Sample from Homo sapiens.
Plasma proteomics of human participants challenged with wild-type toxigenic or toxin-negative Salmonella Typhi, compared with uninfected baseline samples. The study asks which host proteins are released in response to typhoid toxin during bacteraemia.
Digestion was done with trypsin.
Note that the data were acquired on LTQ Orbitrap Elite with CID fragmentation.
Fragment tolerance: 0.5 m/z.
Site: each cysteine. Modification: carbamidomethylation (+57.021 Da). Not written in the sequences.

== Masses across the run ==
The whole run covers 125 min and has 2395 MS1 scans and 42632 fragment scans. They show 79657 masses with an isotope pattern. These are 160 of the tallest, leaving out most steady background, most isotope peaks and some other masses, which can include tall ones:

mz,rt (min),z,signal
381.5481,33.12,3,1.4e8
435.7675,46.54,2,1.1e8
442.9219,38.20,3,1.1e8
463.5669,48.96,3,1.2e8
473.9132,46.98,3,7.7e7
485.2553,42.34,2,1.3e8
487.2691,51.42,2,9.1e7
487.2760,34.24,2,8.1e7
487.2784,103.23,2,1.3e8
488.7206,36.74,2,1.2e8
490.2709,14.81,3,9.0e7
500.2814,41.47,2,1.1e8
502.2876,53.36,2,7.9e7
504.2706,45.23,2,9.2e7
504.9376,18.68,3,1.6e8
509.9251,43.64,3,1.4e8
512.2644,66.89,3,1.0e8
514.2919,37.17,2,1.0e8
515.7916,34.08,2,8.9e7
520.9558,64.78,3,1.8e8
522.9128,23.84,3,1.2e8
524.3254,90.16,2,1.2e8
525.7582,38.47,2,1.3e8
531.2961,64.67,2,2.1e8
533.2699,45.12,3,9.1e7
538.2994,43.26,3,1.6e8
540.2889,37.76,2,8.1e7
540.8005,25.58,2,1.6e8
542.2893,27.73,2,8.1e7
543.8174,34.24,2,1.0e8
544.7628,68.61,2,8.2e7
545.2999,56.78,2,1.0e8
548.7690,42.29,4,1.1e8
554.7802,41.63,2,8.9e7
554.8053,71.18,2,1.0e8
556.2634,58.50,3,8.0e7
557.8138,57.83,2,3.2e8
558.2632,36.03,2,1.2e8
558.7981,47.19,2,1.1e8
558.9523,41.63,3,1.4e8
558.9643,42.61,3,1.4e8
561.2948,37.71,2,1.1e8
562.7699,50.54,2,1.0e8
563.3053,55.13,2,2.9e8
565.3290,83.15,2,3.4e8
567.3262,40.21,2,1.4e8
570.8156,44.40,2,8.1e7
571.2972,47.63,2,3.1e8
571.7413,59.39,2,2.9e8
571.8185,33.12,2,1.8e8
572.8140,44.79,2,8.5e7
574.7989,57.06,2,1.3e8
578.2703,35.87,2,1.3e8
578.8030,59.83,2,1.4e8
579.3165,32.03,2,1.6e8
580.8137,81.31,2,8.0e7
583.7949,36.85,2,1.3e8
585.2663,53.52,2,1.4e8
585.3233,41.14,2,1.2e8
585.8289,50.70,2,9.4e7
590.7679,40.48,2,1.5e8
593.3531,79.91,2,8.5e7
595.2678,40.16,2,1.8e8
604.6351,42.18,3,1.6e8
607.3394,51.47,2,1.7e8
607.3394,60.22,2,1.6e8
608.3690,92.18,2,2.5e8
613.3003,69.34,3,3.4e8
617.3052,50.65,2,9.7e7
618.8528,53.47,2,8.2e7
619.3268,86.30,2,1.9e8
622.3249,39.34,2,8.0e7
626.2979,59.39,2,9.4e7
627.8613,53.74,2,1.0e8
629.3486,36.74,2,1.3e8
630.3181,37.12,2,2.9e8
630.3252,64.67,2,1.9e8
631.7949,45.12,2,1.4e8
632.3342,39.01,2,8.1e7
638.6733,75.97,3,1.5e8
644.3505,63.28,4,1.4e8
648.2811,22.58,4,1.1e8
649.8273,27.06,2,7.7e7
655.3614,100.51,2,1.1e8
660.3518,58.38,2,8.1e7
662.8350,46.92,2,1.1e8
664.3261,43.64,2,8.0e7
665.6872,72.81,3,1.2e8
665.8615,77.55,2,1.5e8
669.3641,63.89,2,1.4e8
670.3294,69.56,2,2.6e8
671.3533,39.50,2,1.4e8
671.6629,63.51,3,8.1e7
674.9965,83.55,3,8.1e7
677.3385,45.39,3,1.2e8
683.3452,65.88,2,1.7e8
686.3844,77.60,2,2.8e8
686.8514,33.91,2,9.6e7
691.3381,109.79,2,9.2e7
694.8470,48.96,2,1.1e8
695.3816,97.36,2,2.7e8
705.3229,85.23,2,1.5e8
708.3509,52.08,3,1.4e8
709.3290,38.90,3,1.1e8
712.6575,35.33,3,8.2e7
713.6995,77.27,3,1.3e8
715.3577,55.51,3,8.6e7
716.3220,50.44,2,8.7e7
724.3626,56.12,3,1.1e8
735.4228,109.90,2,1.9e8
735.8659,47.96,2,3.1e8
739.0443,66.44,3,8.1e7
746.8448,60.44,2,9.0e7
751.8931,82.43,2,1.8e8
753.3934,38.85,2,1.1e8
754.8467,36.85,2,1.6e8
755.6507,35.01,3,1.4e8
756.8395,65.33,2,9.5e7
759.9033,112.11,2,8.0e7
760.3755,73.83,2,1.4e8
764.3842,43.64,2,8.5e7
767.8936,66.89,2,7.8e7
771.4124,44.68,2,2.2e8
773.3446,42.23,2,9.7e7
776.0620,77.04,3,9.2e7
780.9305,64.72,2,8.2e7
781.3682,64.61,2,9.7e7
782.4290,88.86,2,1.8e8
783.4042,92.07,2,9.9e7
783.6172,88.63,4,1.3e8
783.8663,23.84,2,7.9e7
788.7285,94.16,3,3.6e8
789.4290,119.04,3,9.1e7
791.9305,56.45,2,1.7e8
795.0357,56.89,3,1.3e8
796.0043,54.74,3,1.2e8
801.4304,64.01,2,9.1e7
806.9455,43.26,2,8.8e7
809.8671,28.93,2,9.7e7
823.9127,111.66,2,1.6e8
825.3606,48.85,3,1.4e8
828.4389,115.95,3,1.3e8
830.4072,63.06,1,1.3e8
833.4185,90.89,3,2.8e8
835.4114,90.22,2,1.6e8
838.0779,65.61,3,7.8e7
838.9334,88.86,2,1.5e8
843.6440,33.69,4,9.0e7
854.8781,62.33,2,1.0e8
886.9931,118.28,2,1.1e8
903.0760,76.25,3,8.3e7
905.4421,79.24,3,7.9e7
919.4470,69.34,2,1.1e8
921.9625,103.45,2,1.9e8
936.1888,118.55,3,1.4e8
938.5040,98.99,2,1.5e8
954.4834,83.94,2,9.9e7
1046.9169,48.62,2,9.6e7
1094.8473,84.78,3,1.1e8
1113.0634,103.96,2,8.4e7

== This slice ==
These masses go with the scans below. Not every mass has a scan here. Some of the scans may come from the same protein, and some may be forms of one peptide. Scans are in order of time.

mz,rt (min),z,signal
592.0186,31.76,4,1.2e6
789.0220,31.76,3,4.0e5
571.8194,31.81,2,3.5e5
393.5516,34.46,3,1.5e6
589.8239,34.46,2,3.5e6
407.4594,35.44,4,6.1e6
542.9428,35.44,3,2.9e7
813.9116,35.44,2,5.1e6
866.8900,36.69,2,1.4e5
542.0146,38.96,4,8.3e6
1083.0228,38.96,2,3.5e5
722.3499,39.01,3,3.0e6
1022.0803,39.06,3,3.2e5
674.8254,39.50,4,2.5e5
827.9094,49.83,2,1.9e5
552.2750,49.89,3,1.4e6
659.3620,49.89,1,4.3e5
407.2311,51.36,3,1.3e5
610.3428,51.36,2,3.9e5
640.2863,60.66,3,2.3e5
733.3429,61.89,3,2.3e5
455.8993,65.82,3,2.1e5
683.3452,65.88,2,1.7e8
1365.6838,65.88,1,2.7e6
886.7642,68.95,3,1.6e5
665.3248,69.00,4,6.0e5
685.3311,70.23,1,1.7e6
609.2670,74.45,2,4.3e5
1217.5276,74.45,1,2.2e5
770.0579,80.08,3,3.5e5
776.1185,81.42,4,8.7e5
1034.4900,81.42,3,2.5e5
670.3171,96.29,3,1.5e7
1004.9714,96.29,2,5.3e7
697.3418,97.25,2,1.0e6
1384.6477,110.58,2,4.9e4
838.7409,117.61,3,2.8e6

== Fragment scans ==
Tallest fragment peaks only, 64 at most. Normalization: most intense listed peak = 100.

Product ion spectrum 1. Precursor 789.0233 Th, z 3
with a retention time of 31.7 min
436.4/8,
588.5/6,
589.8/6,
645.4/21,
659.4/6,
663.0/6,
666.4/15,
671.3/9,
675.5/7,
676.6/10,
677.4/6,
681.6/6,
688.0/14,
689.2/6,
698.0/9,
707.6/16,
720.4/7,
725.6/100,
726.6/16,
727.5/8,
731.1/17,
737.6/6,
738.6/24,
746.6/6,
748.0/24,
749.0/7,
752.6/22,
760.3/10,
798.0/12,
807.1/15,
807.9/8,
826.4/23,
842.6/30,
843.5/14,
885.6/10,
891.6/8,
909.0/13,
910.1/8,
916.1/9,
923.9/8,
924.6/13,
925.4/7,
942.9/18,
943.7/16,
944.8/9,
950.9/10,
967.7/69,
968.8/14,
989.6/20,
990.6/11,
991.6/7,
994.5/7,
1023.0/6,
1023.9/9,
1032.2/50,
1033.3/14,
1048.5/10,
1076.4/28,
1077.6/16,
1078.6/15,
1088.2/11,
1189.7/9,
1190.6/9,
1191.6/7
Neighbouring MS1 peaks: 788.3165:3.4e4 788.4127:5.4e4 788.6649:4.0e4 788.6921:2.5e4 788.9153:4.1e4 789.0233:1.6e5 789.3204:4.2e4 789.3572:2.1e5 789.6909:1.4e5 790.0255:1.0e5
Interpreted peaks: y4 (436.4), y6 +CE (725.6), y7 +T (826.4), y8 +Y (989.6), y9 +S (1076.4), y10 +L (1189.7), y11(2+) +K (659.4), y13(2+) +GT (738.6), y14(2+) +H (807.1), y15(2+) +A (842.6), y16(2+) +Y (923.9), y17(2+) +S (967.7), y18(2+) +E (1032.2), y20(3+) +SQ (760.3), b10 (1048.5), b13(2+) +KLS (689.2), y6 M+1 (726.6), y8 M+1 (990.6), y9 M+1 (1077.6), y10 M+1 (1190.6)
Peptide: SSQESYAHGTKLSYTCEGGFR - near certain
From: Complement factor H (CFH, P08603)

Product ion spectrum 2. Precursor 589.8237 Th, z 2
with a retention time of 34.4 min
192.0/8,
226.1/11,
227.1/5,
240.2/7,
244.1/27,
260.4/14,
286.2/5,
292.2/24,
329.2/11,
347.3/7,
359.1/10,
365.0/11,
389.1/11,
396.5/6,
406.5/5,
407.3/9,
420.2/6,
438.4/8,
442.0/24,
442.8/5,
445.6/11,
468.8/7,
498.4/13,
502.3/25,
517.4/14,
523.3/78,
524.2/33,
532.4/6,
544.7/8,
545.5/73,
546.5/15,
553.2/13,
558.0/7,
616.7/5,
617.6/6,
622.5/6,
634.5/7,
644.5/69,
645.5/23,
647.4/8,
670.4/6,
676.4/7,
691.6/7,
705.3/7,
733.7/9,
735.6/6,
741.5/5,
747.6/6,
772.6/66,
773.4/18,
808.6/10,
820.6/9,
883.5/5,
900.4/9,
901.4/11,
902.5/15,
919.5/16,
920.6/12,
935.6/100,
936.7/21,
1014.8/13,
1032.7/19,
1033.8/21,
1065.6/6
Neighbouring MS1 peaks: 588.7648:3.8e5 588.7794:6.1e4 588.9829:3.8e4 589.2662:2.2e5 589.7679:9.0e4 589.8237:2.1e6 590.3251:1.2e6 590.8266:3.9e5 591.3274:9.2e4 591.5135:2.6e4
Interpreted peaks: y2 +LK (260.4), y5 +GEV (545.5), y6 +V (644.5), y7 +K (772.6), y8 +Y (935.6), y9(2+) +Q (532.4), b2 +DQ (244.1), b3 +Y (407.3), b5 +KV (634.5), b7 +GE (820.6), b8 +V (919.5), b9 +L (1032.7), b4-18 (517.4), b8-17 (902.5), y5 M+1 (546.5), y6 M+1 (645.5), y8 M+1 (936.7)
Peptide: DQYKVGEVLK - near certain
From: Complement factor H (CFH, P08603)

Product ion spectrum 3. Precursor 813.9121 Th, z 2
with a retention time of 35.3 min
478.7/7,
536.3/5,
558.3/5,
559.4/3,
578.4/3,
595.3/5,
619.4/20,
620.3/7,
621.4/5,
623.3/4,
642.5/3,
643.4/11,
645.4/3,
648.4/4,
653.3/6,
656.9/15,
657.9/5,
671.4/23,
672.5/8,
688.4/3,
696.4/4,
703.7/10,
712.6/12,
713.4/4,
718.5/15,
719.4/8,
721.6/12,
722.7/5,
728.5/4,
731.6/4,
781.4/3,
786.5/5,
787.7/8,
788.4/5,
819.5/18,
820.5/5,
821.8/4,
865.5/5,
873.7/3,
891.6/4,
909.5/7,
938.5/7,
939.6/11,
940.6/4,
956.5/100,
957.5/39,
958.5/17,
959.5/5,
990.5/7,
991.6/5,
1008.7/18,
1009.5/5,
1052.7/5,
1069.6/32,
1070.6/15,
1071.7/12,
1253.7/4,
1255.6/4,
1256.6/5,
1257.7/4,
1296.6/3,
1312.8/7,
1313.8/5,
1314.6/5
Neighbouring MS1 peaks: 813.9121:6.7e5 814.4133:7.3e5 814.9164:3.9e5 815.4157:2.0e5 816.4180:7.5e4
Interpreted peaks: y5 (619.4), y6 +V (718.5), y7 +T (819.5), y8 +H (956.5), y9 +I (1069.6), y11 +GW (1312.8), y11(2+) (656.9), y12(2+) +E (721.6), b5 (558.3), b6 +I (671.4), b8 +HT (909.5), b9 +V (1008.7), y8-18 (938.5), y8-17 (939.6), y9-17 (1052.7), y12-18(2+) (712.6), b6-18 (653.3), b8-18 (891.6), b9-18 (990.5), a6 (643.4), a11 (1253.7), y5 M+1 (620.3), b6 M+1 (672.5), y6 M+1 (719.4), y7 M+1 (820.5), y8-17 M+1 (940.6), y8 M+1 (957.5), b9 M+1 (1009.5), y9 M+1 (1070.6), y11 M+1 (1313.8)
Peptide: GKEGWIHTVCINGR - near certain
From: Complement factor H (CFH, P08603)

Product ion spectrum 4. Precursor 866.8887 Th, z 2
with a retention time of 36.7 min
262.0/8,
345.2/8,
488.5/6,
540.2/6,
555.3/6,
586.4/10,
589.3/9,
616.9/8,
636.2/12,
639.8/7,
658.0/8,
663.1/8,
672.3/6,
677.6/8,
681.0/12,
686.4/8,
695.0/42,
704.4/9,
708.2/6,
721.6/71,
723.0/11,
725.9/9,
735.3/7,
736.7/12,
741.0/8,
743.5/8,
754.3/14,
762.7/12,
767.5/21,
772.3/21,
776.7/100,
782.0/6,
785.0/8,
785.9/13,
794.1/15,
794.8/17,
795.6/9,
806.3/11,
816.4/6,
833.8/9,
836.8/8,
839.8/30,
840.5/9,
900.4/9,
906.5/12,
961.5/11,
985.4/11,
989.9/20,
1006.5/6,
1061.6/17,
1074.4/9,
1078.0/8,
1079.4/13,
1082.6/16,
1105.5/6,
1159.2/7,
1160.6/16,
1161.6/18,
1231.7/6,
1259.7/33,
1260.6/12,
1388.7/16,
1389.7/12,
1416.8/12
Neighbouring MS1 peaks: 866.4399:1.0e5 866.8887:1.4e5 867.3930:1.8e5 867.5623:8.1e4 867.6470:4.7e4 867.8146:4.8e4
Interpreted peaks: y2 +YY (345.2), y5 +VVE (672.3), y9 (1082.6), y13(2+) (816.4), b4 (488.5), b9 (1061.6), b10 +V (1160.6), b11 +V (1259.7), b12 +E (1388.7), b12(2+) (695.0), b13(2+) +Y (776.7), y4-18 (555.3), y12-18(2+) (743.5), a11 (1231.7), b11 M+1 (1260.6), b12 M+1 (1389.7)
Peptide: TKEEYGHSEVVEYY - near certain
From: Complement factor H (CFH, P08603)

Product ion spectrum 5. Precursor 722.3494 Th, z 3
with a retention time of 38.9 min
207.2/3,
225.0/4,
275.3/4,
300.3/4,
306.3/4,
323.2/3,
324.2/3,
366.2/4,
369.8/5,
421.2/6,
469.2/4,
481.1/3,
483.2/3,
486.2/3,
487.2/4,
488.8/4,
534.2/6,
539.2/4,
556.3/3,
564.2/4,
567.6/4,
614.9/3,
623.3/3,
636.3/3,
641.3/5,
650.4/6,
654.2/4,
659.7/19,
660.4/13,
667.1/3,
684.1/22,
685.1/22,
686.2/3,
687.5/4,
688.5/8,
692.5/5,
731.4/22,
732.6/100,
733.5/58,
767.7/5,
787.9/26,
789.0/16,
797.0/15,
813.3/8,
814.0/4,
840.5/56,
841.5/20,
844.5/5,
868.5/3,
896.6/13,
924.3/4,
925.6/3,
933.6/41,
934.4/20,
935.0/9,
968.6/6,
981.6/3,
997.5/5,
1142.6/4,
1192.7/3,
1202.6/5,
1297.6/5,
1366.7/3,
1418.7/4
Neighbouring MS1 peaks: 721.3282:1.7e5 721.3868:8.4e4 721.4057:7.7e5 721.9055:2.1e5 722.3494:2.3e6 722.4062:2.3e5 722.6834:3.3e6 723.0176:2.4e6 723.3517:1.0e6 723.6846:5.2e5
Interpreted peaks: y6 (731.4), y6(2+) (366.2), y7 +H (868.5), y8 +L (981.6), y11 +PKC (1366.7), y11(2+) (684.1), y12(2+) +P (732.6), y13(2+) +E (797.0), y14(2+) +S (840.5), y15(2+) +W (933.6), y16(2+) +Q (997.5), b3 +NGQ (300.3), b4 +W (486.2), b11 (1297.6), y13-18(2+) (787.9), b4-17 (469.2), b5-17 (556.3), y16-18(3+) or y16-17(3+) (659.7)
Peptide: NGQWSEPPKCLHPCVISR - near certain
From: Complement factor H (CFH, P08603) (or a close relative)

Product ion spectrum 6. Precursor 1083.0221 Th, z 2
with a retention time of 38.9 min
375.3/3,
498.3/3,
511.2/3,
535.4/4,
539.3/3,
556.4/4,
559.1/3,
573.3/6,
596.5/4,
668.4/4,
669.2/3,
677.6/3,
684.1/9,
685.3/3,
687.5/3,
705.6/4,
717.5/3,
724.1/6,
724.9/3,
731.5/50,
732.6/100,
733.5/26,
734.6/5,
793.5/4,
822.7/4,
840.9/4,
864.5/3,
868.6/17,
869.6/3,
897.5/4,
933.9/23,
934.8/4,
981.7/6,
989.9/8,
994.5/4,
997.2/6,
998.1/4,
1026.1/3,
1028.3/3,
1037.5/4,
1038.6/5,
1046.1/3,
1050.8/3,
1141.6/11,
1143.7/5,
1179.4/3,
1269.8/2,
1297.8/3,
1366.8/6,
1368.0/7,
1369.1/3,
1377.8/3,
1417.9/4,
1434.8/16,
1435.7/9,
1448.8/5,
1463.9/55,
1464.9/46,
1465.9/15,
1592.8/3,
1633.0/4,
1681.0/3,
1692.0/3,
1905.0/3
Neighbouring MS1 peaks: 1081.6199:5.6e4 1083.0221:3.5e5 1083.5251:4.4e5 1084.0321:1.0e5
The same neutral mass as scan 5, in a different charge state and at about the same time. Recurring here: that scan's b11, y6, y7, y8, y11, y11(2+), y12(2+) and y15(2+).
Interpreted peaks: y3 +ISR (375.3), y6 +PCV (731.5), y7 +H (868.6), y8 +L (981.7), y9 +C (1141.6), y10 +K (1269.8), y11 +P (1366.8), y11(2+) (684.1), y12 +P (1463.9), y12(2+) (732.6), y13 +E (1592.8), y15(2+) +WS (933.9), y17(2+) +GQ (1026.1), b5 (573.3), b11 (1297.8), b12 +H (1434.8), b5-17 (556.4), b12-17 (1417.9), y7 M+1 (869.6), b12 M+1 (1435.7), y12 M+1 (1464.9)
Peptide: NGQWSEPPKCLHPCVISR - near certain
From: Complement factor H (CFH, P08603) (or a close relative)

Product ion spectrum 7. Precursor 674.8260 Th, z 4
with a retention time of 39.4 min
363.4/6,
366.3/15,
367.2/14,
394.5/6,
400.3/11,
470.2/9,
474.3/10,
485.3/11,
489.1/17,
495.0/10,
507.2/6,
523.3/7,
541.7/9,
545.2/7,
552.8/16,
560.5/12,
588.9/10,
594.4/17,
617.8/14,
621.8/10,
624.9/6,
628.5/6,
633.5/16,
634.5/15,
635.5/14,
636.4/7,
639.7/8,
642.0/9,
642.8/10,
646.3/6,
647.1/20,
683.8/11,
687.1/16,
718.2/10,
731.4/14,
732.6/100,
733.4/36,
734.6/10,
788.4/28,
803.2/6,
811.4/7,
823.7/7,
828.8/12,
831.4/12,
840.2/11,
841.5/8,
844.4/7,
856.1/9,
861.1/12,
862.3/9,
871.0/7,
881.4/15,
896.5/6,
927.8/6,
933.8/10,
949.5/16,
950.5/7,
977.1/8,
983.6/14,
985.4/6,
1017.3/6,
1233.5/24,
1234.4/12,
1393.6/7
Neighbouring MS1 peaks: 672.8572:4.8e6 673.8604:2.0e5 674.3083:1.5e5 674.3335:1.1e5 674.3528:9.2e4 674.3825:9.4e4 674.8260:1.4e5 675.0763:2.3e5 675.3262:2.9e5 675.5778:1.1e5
Relative to scan 6, the neutral mass is about 531.25 Da heavier. The peaks in common include that scan's y6, y11(2+), y12(2+) and y15(2+).
Interpreted peaks: y4 (474.3), y6 +PC (731.4), y6(2+) (366.3), y11(2+) (683.8), y12(2+) +P (732.6), y15(2+) +WSE (933.8), b5 (646.3), b7 +GQ (831.4), b9(2+) +WS (552.8), b10 +E (1233.5), b16(2+) (983.6), b5-18 (628.5), b10 M+1 (1234.4)
Peptide: ITCRN(+0.98)GQWSEPPKCLHPCVISR - very likely
From: Complement factor H (CFH, P08603) (or a close relative)

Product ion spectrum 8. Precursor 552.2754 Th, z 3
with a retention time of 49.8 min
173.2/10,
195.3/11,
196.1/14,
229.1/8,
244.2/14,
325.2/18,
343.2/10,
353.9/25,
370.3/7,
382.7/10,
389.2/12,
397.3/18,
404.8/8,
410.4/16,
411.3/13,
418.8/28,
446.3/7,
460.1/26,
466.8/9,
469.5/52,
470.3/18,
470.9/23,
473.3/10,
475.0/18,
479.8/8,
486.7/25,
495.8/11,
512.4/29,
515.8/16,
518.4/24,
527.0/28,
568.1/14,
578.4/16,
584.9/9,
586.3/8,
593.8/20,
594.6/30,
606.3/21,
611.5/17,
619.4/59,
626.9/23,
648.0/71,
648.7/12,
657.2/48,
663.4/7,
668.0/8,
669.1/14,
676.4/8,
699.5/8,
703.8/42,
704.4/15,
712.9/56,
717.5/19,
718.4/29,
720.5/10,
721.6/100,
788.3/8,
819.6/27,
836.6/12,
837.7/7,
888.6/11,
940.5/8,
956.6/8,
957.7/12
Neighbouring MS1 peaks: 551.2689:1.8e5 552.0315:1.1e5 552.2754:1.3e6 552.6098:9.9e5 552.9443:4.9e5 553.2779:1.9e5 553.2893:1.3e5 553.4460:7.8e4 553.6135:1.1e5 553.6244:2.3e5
Against scan 3, this peptide measures about 27.99 Da heavier. The peaks in common include scan 3's y5, y6, y7, y8, y11(2+) and y12(2+). Shifted by that mass: scan 3's b5 to 586.3, b6 to 699.5.
Interpreted peaks: y5 (619.4), y6 +V (718.4), y7 +T (819.6), y8 +H (956.6), y11(2+) +GWI (657.2), y12(2+) +E (721.6), b3 +(+27.99)-GKE (343.2), b5 +GW (586.3), b6 +I (699.5), b7 +H (836.6), b7(2+) (418.8), b8(2+) +T (469.5), y11-18(2+) (648.0), b3-18 (325.2), b7 M+1 (837.7)
Peptide: (+27.99)-GKEGWIHTVCINGR - very likely
From: Complement factor H (CFH, P08603)

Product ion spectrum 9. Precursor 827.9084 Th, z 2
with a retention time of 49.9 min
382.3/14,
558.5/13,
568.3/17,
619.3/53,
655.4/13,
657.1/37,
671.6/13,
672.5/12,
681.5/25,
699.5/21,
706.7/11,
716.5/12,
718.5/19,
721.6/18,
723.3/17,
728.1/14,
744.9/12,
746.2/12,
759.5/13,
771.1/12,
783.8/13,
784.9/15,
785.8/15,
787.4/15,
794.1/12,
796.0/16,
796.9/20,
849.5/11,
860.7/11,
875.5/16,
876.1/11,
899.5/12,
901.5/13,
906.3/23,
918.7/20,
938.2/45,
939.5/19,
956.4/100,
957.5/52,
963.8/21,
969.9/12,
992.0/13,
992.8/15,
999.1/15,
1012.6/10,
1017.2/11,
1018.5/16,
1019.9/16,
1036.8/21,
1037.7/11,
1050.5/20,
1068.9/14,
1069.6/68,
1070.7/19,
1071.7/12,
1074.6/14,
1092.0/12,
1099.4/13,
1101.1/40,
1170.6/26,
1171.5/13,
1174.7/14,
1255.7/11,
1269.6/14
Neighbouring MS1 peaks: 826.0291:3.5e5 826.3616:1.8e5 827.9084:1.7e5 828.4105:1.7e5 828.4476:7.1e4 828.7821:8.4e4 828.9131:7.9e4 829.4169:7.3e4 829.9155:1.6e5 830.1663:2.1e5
The same neutral mass as scan 8, at another charge and at about the same time. Recurring here: scan 8's b6, y5, y6, y8, y11(2+) and y12(2+).
Interpreted peaks: y5 (619.3), y6 +V (718.5), y8 +HT (956.4), y9 +I (1069.6), y10 +W (1255.7), y11(2+) +G (657.1), y12(2+) +E (721.6), b6 (699.5), b9 +HTV (1036.8), b4-18 (382.3), b5-18 (568.3), b6-18 (681.5), y8 M+1 (957.5), b9 M+1 (1037.7), y9 M+1 (1070.7)
Peptide: (+27.99)-GKEGWIHTVCINGR - likely or GK(+27.99)EGWIHTVCINGR - long shot
The doubt is over which residue is modified.
From: Complement factor H (CFH, P08603)

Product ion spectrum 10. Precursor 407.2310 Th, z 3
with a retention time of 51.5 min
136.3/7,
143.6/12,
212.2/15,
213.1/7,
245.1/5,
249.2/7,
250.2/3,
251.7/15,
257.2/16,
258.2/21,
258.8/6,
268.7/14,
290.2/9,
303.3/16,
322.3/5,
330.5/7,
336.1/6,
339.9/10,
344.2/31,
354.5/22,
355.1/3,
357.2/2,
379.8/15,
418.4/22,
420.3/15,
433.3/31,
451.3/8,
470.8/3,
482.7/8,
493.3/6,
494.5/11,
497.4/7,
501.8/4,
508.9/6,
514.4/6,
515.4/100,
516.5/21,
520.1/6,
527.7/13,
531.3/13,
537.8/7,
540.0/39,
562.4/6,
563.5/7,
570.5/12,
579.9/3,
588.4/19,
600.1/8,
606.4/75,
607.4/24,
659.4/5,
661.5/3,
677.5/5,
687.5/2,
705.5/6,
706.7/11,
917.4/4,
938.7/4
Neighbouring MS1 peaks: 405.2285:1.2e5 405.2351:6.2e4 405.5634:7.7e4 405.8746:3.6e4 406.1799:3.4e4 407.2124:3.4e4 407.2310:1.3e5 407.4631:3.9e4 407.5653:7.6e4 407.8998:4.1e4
Interpreted peaks: y2 +RK (303.3), y3 +D (418.4), y4 +P (515.4), y4(2+) (258.2), y8(2+) (482.7), y9(2+) +D (540.0), b2 +(+27.99)-ID (257.2), b4 +VH (493.3), b5 +L (606.4), b6 +V (705.5), b8 +PD (917.4), y4-18 (497.4), b6-18 (687.5), b6-18(2+) (344.2), y4 M+1 (516.5), b5 M+1 (607.4)
Peptide: (+27.99)-IDVHLVPDRK - very likely
From: Complement factor H (CFH, P08603)

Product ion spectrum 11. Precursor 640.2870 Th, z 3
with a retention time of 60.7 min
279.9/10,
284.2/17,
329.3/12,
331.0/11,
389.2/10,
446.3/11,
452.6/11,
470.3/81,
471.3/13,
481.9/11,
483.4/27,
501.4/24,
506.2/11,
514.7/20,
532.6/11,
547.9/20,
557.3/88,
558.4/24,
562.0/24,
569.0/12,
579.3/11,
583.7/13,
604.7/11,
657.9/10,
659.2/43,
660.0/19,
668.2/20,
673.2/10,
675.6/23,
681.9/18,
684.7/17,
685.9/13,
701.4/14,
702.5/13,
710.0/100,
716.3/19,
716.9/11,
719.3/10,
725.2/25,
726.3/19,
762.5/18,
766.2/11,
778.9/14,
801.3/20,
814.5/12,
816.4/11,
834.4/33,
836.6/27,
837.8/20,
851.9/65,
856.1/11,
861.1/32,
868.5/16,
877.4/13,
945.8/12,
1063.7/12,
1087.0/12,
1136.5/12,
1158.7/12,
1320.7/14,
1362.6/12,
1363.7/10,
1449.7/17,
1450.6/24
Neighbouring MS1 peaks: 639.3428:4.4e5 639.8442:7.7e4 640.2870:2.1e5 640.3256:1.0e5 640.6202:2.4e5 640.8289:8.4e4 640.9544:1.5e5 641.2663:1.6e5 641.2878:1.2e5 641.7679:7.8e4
Interpreted peaks: -
Peptide: unassigned

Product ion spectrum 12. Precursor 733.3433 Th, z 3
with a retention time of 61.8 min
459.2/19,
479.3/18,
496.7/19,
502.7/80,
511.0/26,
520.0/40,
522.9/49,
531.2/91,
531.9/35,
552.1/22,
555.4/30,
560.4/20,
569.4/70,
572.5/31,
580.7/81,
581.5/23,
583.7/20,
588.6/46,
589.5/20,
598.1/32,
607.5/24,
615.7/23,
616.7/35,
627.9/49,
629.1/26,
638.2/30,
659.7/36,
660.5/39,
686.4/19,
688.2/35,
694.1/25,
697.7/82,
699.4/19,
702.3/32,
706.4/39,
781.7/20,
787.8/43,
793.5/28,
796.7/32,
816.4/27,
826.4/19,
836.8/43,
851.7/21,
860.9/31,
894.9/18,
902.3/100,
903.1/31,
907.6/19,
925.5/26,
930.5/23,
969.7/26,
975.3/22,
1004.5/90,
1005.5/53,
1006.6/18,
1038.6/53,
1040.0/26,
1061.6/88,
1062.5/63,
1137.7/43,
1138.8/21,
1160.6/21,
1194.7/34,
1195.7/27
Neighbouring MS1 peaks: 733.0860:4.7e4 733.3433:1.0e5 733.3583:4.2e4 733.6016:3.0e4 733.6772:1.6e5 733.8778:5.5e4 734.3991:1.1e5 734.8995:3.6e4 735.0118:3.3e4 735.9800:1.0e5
Interpreted peaks: y3 +CYH (479.3), y5 +VQ (706.4), y6 +S (793.5), y8 +PN (1004.5), y9 +G (1061.6), y9(2+) (531.2), y10 +V (1160.6), y10(2+) (580.7), y12(2+) +TI (688.2), b8 (925.5), b9 +I (1038.6), b9(2+) (520.0), b10 +V (1137.7), b10(2+) (569.4), b11 +G (1194.7), b11(2+) (598.1), b15(2+) (796.7), b9-18(2+) (511.0), b10-18(2+) (560.4), b16-18(2+) (851.7), y7 or b8-18 (907.6), y8 M+1 (1005.5), y9 M+1 (1062.5), b10 M+1 (1138.8), b11 M+1 (1195.7)
Peptide: FSCKPGFTIVGPNSVQCYH - near certain
From: Complement factor H (CFH, P08603)

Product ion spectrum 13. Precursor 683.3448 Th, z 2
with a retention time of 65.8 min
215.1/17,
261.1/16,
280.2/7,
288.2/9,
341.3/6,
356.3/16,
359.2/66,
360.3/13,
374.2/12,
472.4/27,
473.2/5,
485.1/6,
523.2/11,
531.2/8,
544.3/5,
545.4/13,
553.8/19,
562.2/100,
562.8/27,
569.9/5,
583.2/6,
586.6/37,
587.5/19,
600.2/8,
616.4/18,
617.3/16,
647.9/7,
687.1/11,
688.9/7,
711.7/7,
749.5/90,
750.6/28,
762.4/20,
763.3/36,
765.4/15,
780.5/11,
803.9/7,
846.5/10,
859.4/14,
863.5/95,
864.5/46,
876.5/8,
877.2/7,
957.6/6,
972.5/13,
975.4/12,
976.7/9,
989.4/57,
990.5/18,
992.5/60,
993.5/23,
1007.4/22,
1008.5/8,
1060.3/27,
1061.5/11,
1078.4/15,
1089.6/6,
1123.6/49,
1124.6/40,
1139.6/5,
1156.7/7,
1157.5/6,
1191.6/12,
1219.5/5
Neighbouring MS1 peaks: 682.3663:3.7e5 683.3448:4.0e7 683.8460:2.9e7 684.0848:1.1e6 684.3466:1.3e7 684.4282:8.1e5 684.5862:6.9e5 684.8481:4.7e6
Interpreted peaks: y2 +LR (288.2), y3 +A (359.2), y4 +I (472.4), y5 +N (586.6), y6 +Y (749.5), y7 +N (863.5), y8 +E (992.5), y9 +M (1123.6), y9(2+) (562.2), b3 +EIM (374.2), b6 +ENY (780.5), b8 +NI (1007.4), b9 +A (1078.4), b10 +L (1191.6), y3-18 (341.3), y7-17 (846.5), y8-17 (975.4), b3-18 (356.3), b4-18 (485.1), b5-17 (600.2), b6-18 (762.4), b6-17 (763.3), b7-18 (876.5), b8-18 (989.4), a2 (215.1), y3 M+1 (360.3), y4 M+1 (473.2), y6 M+1 (750.6), y7 M+1 (864.5), y8 M+1 (993.5), b8 M+1 (1008.5), y9 M+1 (1124.6)
Peptide: EIMENYNIALR - near certain
From: Complement factor H (CFH, P08603) (or a close relative)

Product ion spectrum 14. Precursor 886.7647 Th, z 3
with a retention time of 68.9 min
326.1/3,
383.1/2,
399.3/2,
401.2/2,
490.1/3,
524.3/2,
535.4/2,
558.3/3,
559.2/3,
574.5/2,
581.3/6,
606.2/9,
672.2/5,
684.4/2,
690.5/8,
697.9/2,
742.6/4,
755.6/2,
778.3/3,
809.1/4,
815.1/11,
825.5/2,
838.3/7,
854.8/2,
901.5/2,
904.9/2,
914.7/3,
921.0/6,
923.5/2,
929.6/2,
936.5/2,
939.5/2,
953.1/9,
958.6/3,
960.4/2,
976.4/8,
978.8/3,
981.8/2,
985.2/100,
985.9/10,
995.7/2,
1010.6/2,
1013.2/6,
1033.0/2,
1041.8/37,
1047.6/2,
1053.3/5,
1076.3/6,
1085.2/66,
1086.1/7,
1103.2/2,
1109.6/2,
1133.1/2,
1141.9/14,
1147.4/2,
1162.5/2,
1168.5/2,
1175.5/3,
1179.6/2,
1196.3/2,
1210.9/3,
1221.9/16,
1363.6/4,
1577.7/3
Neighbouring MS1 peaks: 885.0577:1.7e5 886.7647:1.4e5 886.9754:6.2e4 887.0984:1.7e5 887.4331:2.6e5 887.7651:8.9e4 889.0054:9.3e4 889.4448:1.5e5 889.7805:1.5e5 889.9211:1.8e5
Interpreted peaks: y4 (524.3), y10(2+) (606.2), y16(2+) (936.5), y17(2+) +P (985.2), y18(2+) +L (1041.8), y19(2+) +S (1085.2), y20(2+) +L (1141.9), y21(2+) +C (1221.9), y21(3+) (815.1), b4 (490.1), b6 +SL (690.5), b6-18 (672.2), y17-17(2+) or y17-18(2+) (976.4)
Peptide: TDCLSLPSFENAIPM(+15.99)GEKKDVYK - very likely
From: Complement factor H (CFH, P08603)

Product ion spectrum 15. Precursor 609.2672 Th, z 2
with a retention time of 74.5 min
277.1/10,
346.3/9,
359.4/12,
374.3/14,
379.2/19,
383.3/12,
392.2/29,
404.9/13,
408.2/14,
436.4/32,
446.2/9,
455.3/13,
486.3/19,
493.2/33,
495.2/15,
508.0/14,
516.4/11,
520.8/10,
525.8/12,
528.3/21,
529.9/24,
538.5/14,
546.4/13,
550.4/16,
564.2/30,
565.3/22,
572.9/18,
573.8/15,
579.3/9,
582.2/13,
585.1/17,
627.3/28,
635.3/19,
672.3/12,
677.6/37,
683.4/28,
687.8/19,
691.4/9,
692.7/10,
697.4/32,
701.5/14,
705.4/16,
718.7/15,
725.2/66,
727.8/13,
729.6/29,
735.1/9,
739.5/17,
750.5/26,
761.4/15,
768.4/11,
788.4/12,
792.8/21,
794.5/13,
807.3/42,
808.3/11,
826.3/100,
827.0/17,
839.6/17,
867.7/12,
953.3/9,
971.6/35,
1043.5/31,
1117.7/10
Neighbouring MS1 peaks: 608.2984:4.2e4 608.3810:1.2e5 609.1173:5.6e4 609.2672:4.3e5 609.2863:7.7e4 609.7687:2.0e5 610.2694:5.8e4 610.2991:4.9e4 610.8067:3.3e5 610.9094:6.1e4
Against scan 1, this peptide measures about 1147.53 Da lighter. Recurring here: scan 1's y4, y6 and y7.
Interpreted peaks: y3 +GFR (379.2), y4 +G (436.4), y5 +E (565.3), y6 +C (725.2), y7 +T (826.3), b3 +(+27.99)-LSY (392.2), b4 +T (493.2), b9 (1043.5), b3-18 (374.3), b5-18 (635.3)
Peptide: (+27.99)-LSYTCEGGFR - very likely
From: Complement factor H (CFH, P08603)

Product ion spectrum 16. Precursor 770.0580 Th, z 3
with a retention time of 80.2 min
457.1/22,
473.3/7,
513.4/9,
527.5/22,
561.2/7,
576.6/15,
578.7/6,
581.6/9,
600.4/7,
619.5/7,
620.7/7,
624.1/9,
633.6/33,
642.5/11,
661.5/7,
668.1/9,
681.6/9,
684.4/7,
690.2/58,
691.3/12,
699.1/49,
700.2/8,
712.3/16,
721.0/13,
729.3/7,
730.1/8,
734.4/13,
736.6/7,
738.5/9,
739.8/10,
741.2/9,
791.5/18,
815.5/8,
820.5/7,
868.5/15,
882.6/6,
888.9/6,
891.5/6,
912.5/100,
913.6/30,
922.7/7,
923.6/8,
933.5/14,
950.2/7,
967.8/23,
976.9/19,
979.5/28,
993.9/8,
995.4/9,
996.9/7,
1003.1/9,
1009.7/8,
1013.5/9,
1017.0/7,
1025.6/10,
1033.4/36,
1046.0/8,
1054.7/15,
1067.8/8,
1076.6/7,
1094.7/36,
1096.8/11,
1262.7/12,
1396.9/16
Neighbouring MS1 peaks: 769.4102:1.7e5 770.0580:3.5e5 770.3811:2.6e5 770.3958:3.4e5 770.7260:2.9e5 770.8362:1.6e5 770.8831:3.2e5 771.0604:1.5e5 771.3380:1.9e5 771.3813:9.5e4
Interpreted peaks: y5 (527.5), y7 +QC (815.5), y8 +P (912.5), y9 +L (1025.6), y9(2+) (513.4), y12(2+) +WTQ (721.0), y19(3+) (741.2), b6 (712.3), b8 +GV (868.5), b11(2+) +WTQ (642.5), b12 +L (1396.9), b12(2+) (699.1), b15(2+) +PQC (891.5), b17(2+) +VA (976.9), b18(2+) +I (1033.4), b11-18(2+) (633.6), b12-18(2+) (690.2), b13-18(2+) (738.5), b15-18(2+) (882.6), b17-18(2+) (967.8), b9 or y18(2+) (1054.7), y8 M+1 (913.6)
Peptide: SITCIHGVWTQLPQCVAID(-18.01)K - likely
From: Complement factor H (CFH, P08603), if the peptide is right

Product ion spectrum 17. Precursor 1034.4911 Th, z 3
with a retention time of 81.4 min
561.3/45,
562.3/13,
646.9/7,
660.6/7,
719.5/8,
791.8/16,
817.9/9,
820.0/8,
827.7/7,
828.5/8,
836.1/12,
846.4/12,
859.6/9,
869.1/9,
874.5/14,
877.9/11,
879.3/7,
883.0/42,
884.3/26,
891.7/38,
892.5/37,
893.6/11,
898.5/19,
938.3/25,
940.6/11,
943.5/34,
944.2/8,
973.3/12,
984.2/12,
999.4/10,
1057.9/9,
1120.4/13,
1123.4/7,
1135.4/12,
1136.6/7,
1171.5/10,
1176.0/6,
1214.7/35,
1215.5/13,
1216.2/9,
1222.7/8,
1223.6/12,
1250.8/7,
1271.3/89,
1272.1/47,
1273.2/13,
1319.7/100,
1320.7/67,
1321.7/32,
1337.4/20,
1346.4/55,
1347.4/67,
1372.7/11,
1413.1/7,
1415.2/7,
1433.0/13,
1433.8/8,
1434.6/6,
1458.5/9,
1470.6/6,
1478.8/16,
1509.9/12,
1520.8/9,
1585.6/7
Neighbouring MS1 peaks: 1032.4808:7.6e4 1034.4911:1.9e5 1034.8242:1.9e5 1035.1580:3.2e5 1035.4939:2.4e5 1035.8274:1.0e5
Interpreted peaks: y5 (561.3), y8 +NAI (859.6), y10 +FE (1135.4), y11 +S (1222.7), y12 +P (1319.7), y12(2+) (660.6), y13 +L (1433.0), y24(2+) (1346.4), y26(2+) +SH (1458.5), b13(2+) (791.8), b15(2+) +SL (891.7), b16(2+) +P (940.6), b17(2+) +S (984.2), b18(2+) +F (1057.9), b21(2+) +ENA (1214.7), b22(2+) +I (1271.3), y24-18(2+) (1337.4), b15-18(2+) (883.0), y5 M+1 (562.3), y10 M+1 (1136.6), y12 M+1 (1320.7), y13 M+1 (1433.8)
Peptide: WSHPPSCIKTDCLSLPSFENAIPMGEK - very likely
From: Complement factor H (CFH, P08603)

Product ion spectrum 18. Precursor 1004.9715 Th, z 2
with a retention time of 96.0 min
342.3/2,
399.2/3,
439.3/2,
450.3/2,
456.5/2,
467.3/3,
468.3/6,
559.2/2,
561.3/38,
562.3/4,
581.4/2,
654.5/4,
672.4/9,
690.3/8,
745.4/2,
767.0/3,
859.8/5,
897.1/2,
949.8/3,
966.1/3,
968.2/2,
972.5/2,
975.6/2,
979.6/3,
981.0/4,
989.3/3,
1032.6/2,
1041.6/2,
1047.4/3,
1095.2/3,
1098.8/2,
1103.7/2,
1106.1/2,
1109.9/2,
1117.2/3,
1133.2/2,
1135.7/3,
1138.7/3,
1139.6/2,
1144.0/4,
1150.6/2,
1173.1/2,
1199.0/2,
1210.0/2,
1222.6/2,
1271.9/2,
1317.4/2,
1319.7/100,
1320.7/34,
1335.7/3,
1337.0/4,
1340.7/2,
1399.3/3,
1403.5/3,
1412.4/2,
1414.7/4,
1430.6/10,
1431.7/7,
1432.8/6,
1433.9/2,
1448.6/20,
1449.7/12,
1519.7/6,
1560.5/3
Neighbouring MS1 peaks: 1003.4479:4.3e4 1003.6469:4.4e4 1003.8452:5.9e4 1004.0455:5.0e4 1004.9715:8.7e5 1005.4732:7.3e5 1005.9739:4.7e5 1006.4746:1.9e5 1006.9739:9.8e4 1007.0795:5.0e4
Relative to scan 17, the neutral mass is about 1092.52 Da lighter. Recurring here: scan 17's y5, y10, y11 and y12.
Interpreted peaks: y5 (561.3), y7 +AI (745.4), y10 +FEN (1135.7), y11 +S (1222.6), y12 +P (1319.7), y14 +SL (1519.7), b6 (690.3), b10 (1150.6), b12 +NA (1335.7), b13 +I (1448.6), y13-18 (1414.7), b6-18 (672.4), b13-18 (1430.6), y5 M+1 (562.3), y12 M+1 (1320.7), b13 M+1 (1449.7)
Peptide: TDCLSLPSFENAIPMGEK - near certain
From: Complement factor H (CFH, P08603)

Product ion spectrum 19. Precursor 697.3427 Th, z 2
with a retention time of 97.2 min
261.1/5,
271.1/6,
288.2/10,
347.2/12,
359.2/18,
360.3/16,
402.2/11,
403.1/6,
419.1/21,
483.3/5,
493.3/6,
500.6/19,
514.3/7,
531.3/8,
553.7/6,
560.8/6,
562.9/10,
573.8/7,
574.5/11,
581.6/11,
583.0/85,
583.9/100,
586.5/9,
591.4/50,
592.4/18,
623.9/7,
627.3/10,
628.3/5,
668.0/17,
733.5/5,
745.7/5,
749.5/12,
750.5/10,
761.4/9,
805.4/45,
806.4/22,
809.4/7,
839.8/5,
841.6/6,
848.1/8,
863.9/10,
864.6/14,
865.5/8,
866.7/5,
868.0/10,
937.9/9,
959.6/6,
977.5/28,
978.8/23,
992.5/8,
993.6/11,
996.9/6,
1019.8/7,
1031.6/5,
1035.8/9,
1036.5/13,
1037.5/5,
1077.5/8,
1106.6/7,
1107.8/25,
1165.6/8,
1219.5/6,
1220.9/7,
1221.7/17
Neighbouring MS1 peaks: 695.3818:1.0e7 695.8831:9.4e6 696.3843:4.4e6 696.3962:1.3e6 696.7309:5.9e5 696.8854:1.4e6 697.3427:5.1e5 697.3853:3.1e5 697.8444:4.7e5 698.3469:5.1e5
Interpreted peaks: y2 +LR (288.2), y3 +A (359.2), y5 +NI (586.5), y6 +Y (749.5), y8 +EN (992.5), b3 +(+27.99)-EIM (402.2), b4 +E (531.3), b10 (1219.5), b5-18 (627.3)
Peptide: (+27.99)-EIMENYNIALR - long shot
From: Complement factor H (CFH, P08603) (or a close relative), if the peptide is right

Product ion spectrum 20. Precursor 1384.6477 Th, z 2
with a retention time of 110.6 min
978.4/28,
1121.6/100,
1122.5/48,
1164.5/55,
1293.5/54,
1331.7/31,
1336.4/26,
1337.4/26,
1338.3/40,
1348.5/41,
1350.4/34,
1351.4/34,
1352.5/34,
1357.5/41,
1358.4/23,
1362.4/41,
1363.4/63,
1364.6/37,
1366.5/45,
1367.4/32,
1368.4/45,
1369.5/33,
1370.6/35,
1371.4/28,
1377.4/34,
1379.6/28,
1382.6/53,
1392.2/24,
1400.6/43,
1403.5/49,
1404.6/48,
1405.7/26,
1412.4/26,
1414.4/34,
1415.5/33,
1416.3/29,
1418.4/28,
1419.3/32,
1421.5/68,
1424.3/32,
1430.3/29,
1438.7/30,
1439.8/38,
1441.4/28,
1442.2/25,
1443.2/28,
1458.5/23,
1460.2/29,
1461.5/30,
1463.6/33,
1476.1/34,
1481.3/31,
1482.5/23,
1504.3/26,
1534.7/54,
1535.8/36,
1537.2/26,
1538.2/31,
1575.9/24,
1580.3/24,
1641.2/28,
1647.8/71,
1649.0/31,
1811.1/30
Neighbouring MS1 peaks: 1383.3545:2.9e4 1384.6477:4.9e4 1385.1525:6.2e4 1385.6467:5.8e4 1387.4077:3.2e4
Interpreted peaks: y8 (978.4), y10 +GE (1164.5), y11 +E (1293.5), y12 +Q (1421.5), y13 +I (1534.7), y14 +L (1647.8), b9 (1121.6), b9 M+1 (1122.5), y13 M+1 (1535.8)
Peptide: (+27.99)-VSVLCQENYLIQEGEEITCKDGR - long shot or VS(+27.99)VLCQENYLIQEGEEITCKDGR - long shot
The doubt is over which residue is modified.
From: Complement factor H (CFH, P08603), if the peptide is right

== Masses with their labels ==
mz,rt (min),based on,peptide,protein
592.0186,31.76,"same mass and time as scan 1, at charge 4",SSQESYAHGTKLSYTCEGGFR,CFH
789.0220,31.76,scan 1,SSQESYAHGTKLSYTCEGGFR,CFH
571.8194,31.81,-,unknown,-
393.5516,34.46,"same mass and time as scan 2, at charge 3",DQYKVGEVLK,CFH
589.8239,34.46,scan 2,DQYKVGEVLK,CFH
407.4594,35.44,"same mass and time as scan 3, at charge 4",GKEGWIHTVCINGR,CFH
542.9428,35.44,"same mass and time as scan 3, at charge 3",GKEGWIHTVCINGR,CFH
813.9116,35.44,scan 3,GKEGWIHTVCINGR,CFH
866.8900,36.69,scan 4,TKEEYGHSEVVEYY,CFH
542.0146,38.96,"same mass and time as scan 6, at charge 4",NGQWSEPPKCLHPCVISR,CFH (or a close relative)
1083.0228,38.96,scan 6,NGQWSEPPKCLHPCVISR,CFH (or a close relative)
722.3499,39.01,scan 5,NGQWSEPPKCLHPCVISR,CFH (or a close relative)
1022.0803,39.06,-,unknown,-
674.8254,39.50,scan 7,ITCRN(+0.98)GQWSEPPKCLHPCVISR,CFH (or a close relative)
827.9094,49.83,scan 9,(+27.99)-GKEGWIHTVCINGR (site uncertain),CFH
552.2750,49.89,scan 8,(+27.99)-GKEGWIHTVCINGR,CFH
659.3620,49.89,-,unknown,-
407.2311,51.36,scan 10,(+27.99)-IDVHLVPDRK,CFH
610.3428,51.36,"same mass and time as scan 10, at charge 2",(+27.99)-IDVHLVPDRK,CFH
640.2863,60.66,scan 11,unknown,-
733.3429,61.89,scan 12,FSCKPGFTIVGPNSVQCYH,CFH
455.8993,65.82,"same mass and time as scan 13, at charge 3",EIMENYNIALR,CFH (or a close relative)
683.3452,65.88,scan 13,EIMENYNIALR,CFH (or a close relative)
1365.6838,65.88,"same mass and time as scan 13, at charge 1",EIMENYNIALR,CFH (or a close relative)
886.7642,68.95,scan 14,TDCLSLPSFENAIPM(+15.99)GEKKDVYK,CFH
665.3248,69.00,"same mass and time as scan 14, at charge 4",TDCLSLPSFENAIPM(+15.99)GEKKDVYK,CFH
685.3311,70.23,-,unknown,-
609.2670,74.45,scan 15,(+27.99)-LSYTCEGGFR,CFH
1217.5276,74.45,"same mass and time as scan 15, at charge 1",(+27.99)-LSYTCEGGFR,CFH
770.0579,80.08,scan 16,SITCIHGVWTQLPQCVAID(-18.01)K (uncertain),"CFH, if the peptide is right"
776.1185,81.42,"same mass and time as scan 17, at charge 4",WSHPPSCIKTDCLSLPSFENAIPMGEK,CFH
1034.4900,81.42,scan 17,WSHPPSCIKTDCLSLPSFENAIPMGEK,CFH
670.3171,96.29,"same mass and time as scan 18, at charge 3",TDCLSLPSFENAIPMGEK,CFH
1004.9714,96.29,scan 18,TDCLSLPSFENAIPMGEK,CFH
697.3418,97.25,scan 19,(+27.99)-EIMENYNIALR (only a guess),"CFH (or a close relative), if the peptide is right"
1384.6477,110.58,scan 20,(+27.99)-VSVLCQENYLIQEGEEITCKDGR (only a guess),"CFH, if the peptide is right"
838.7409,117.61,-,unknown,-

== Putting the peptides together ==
- Scans 1, 2, 3, 4, 5, 6, 7, 8, 9, 10, 12, 13, 14, 15, 17 and 18: 13 peptides of Complement factor H (CFH, P08603). These scans cover residues 574-583, 585-613, 645-658, 783-796, 886-906, 978-1009 and 1150-1182 of its 1231 residues. 3 of the peptides could also come from a close relative. Scans 16, 19 and 20 may belong here too.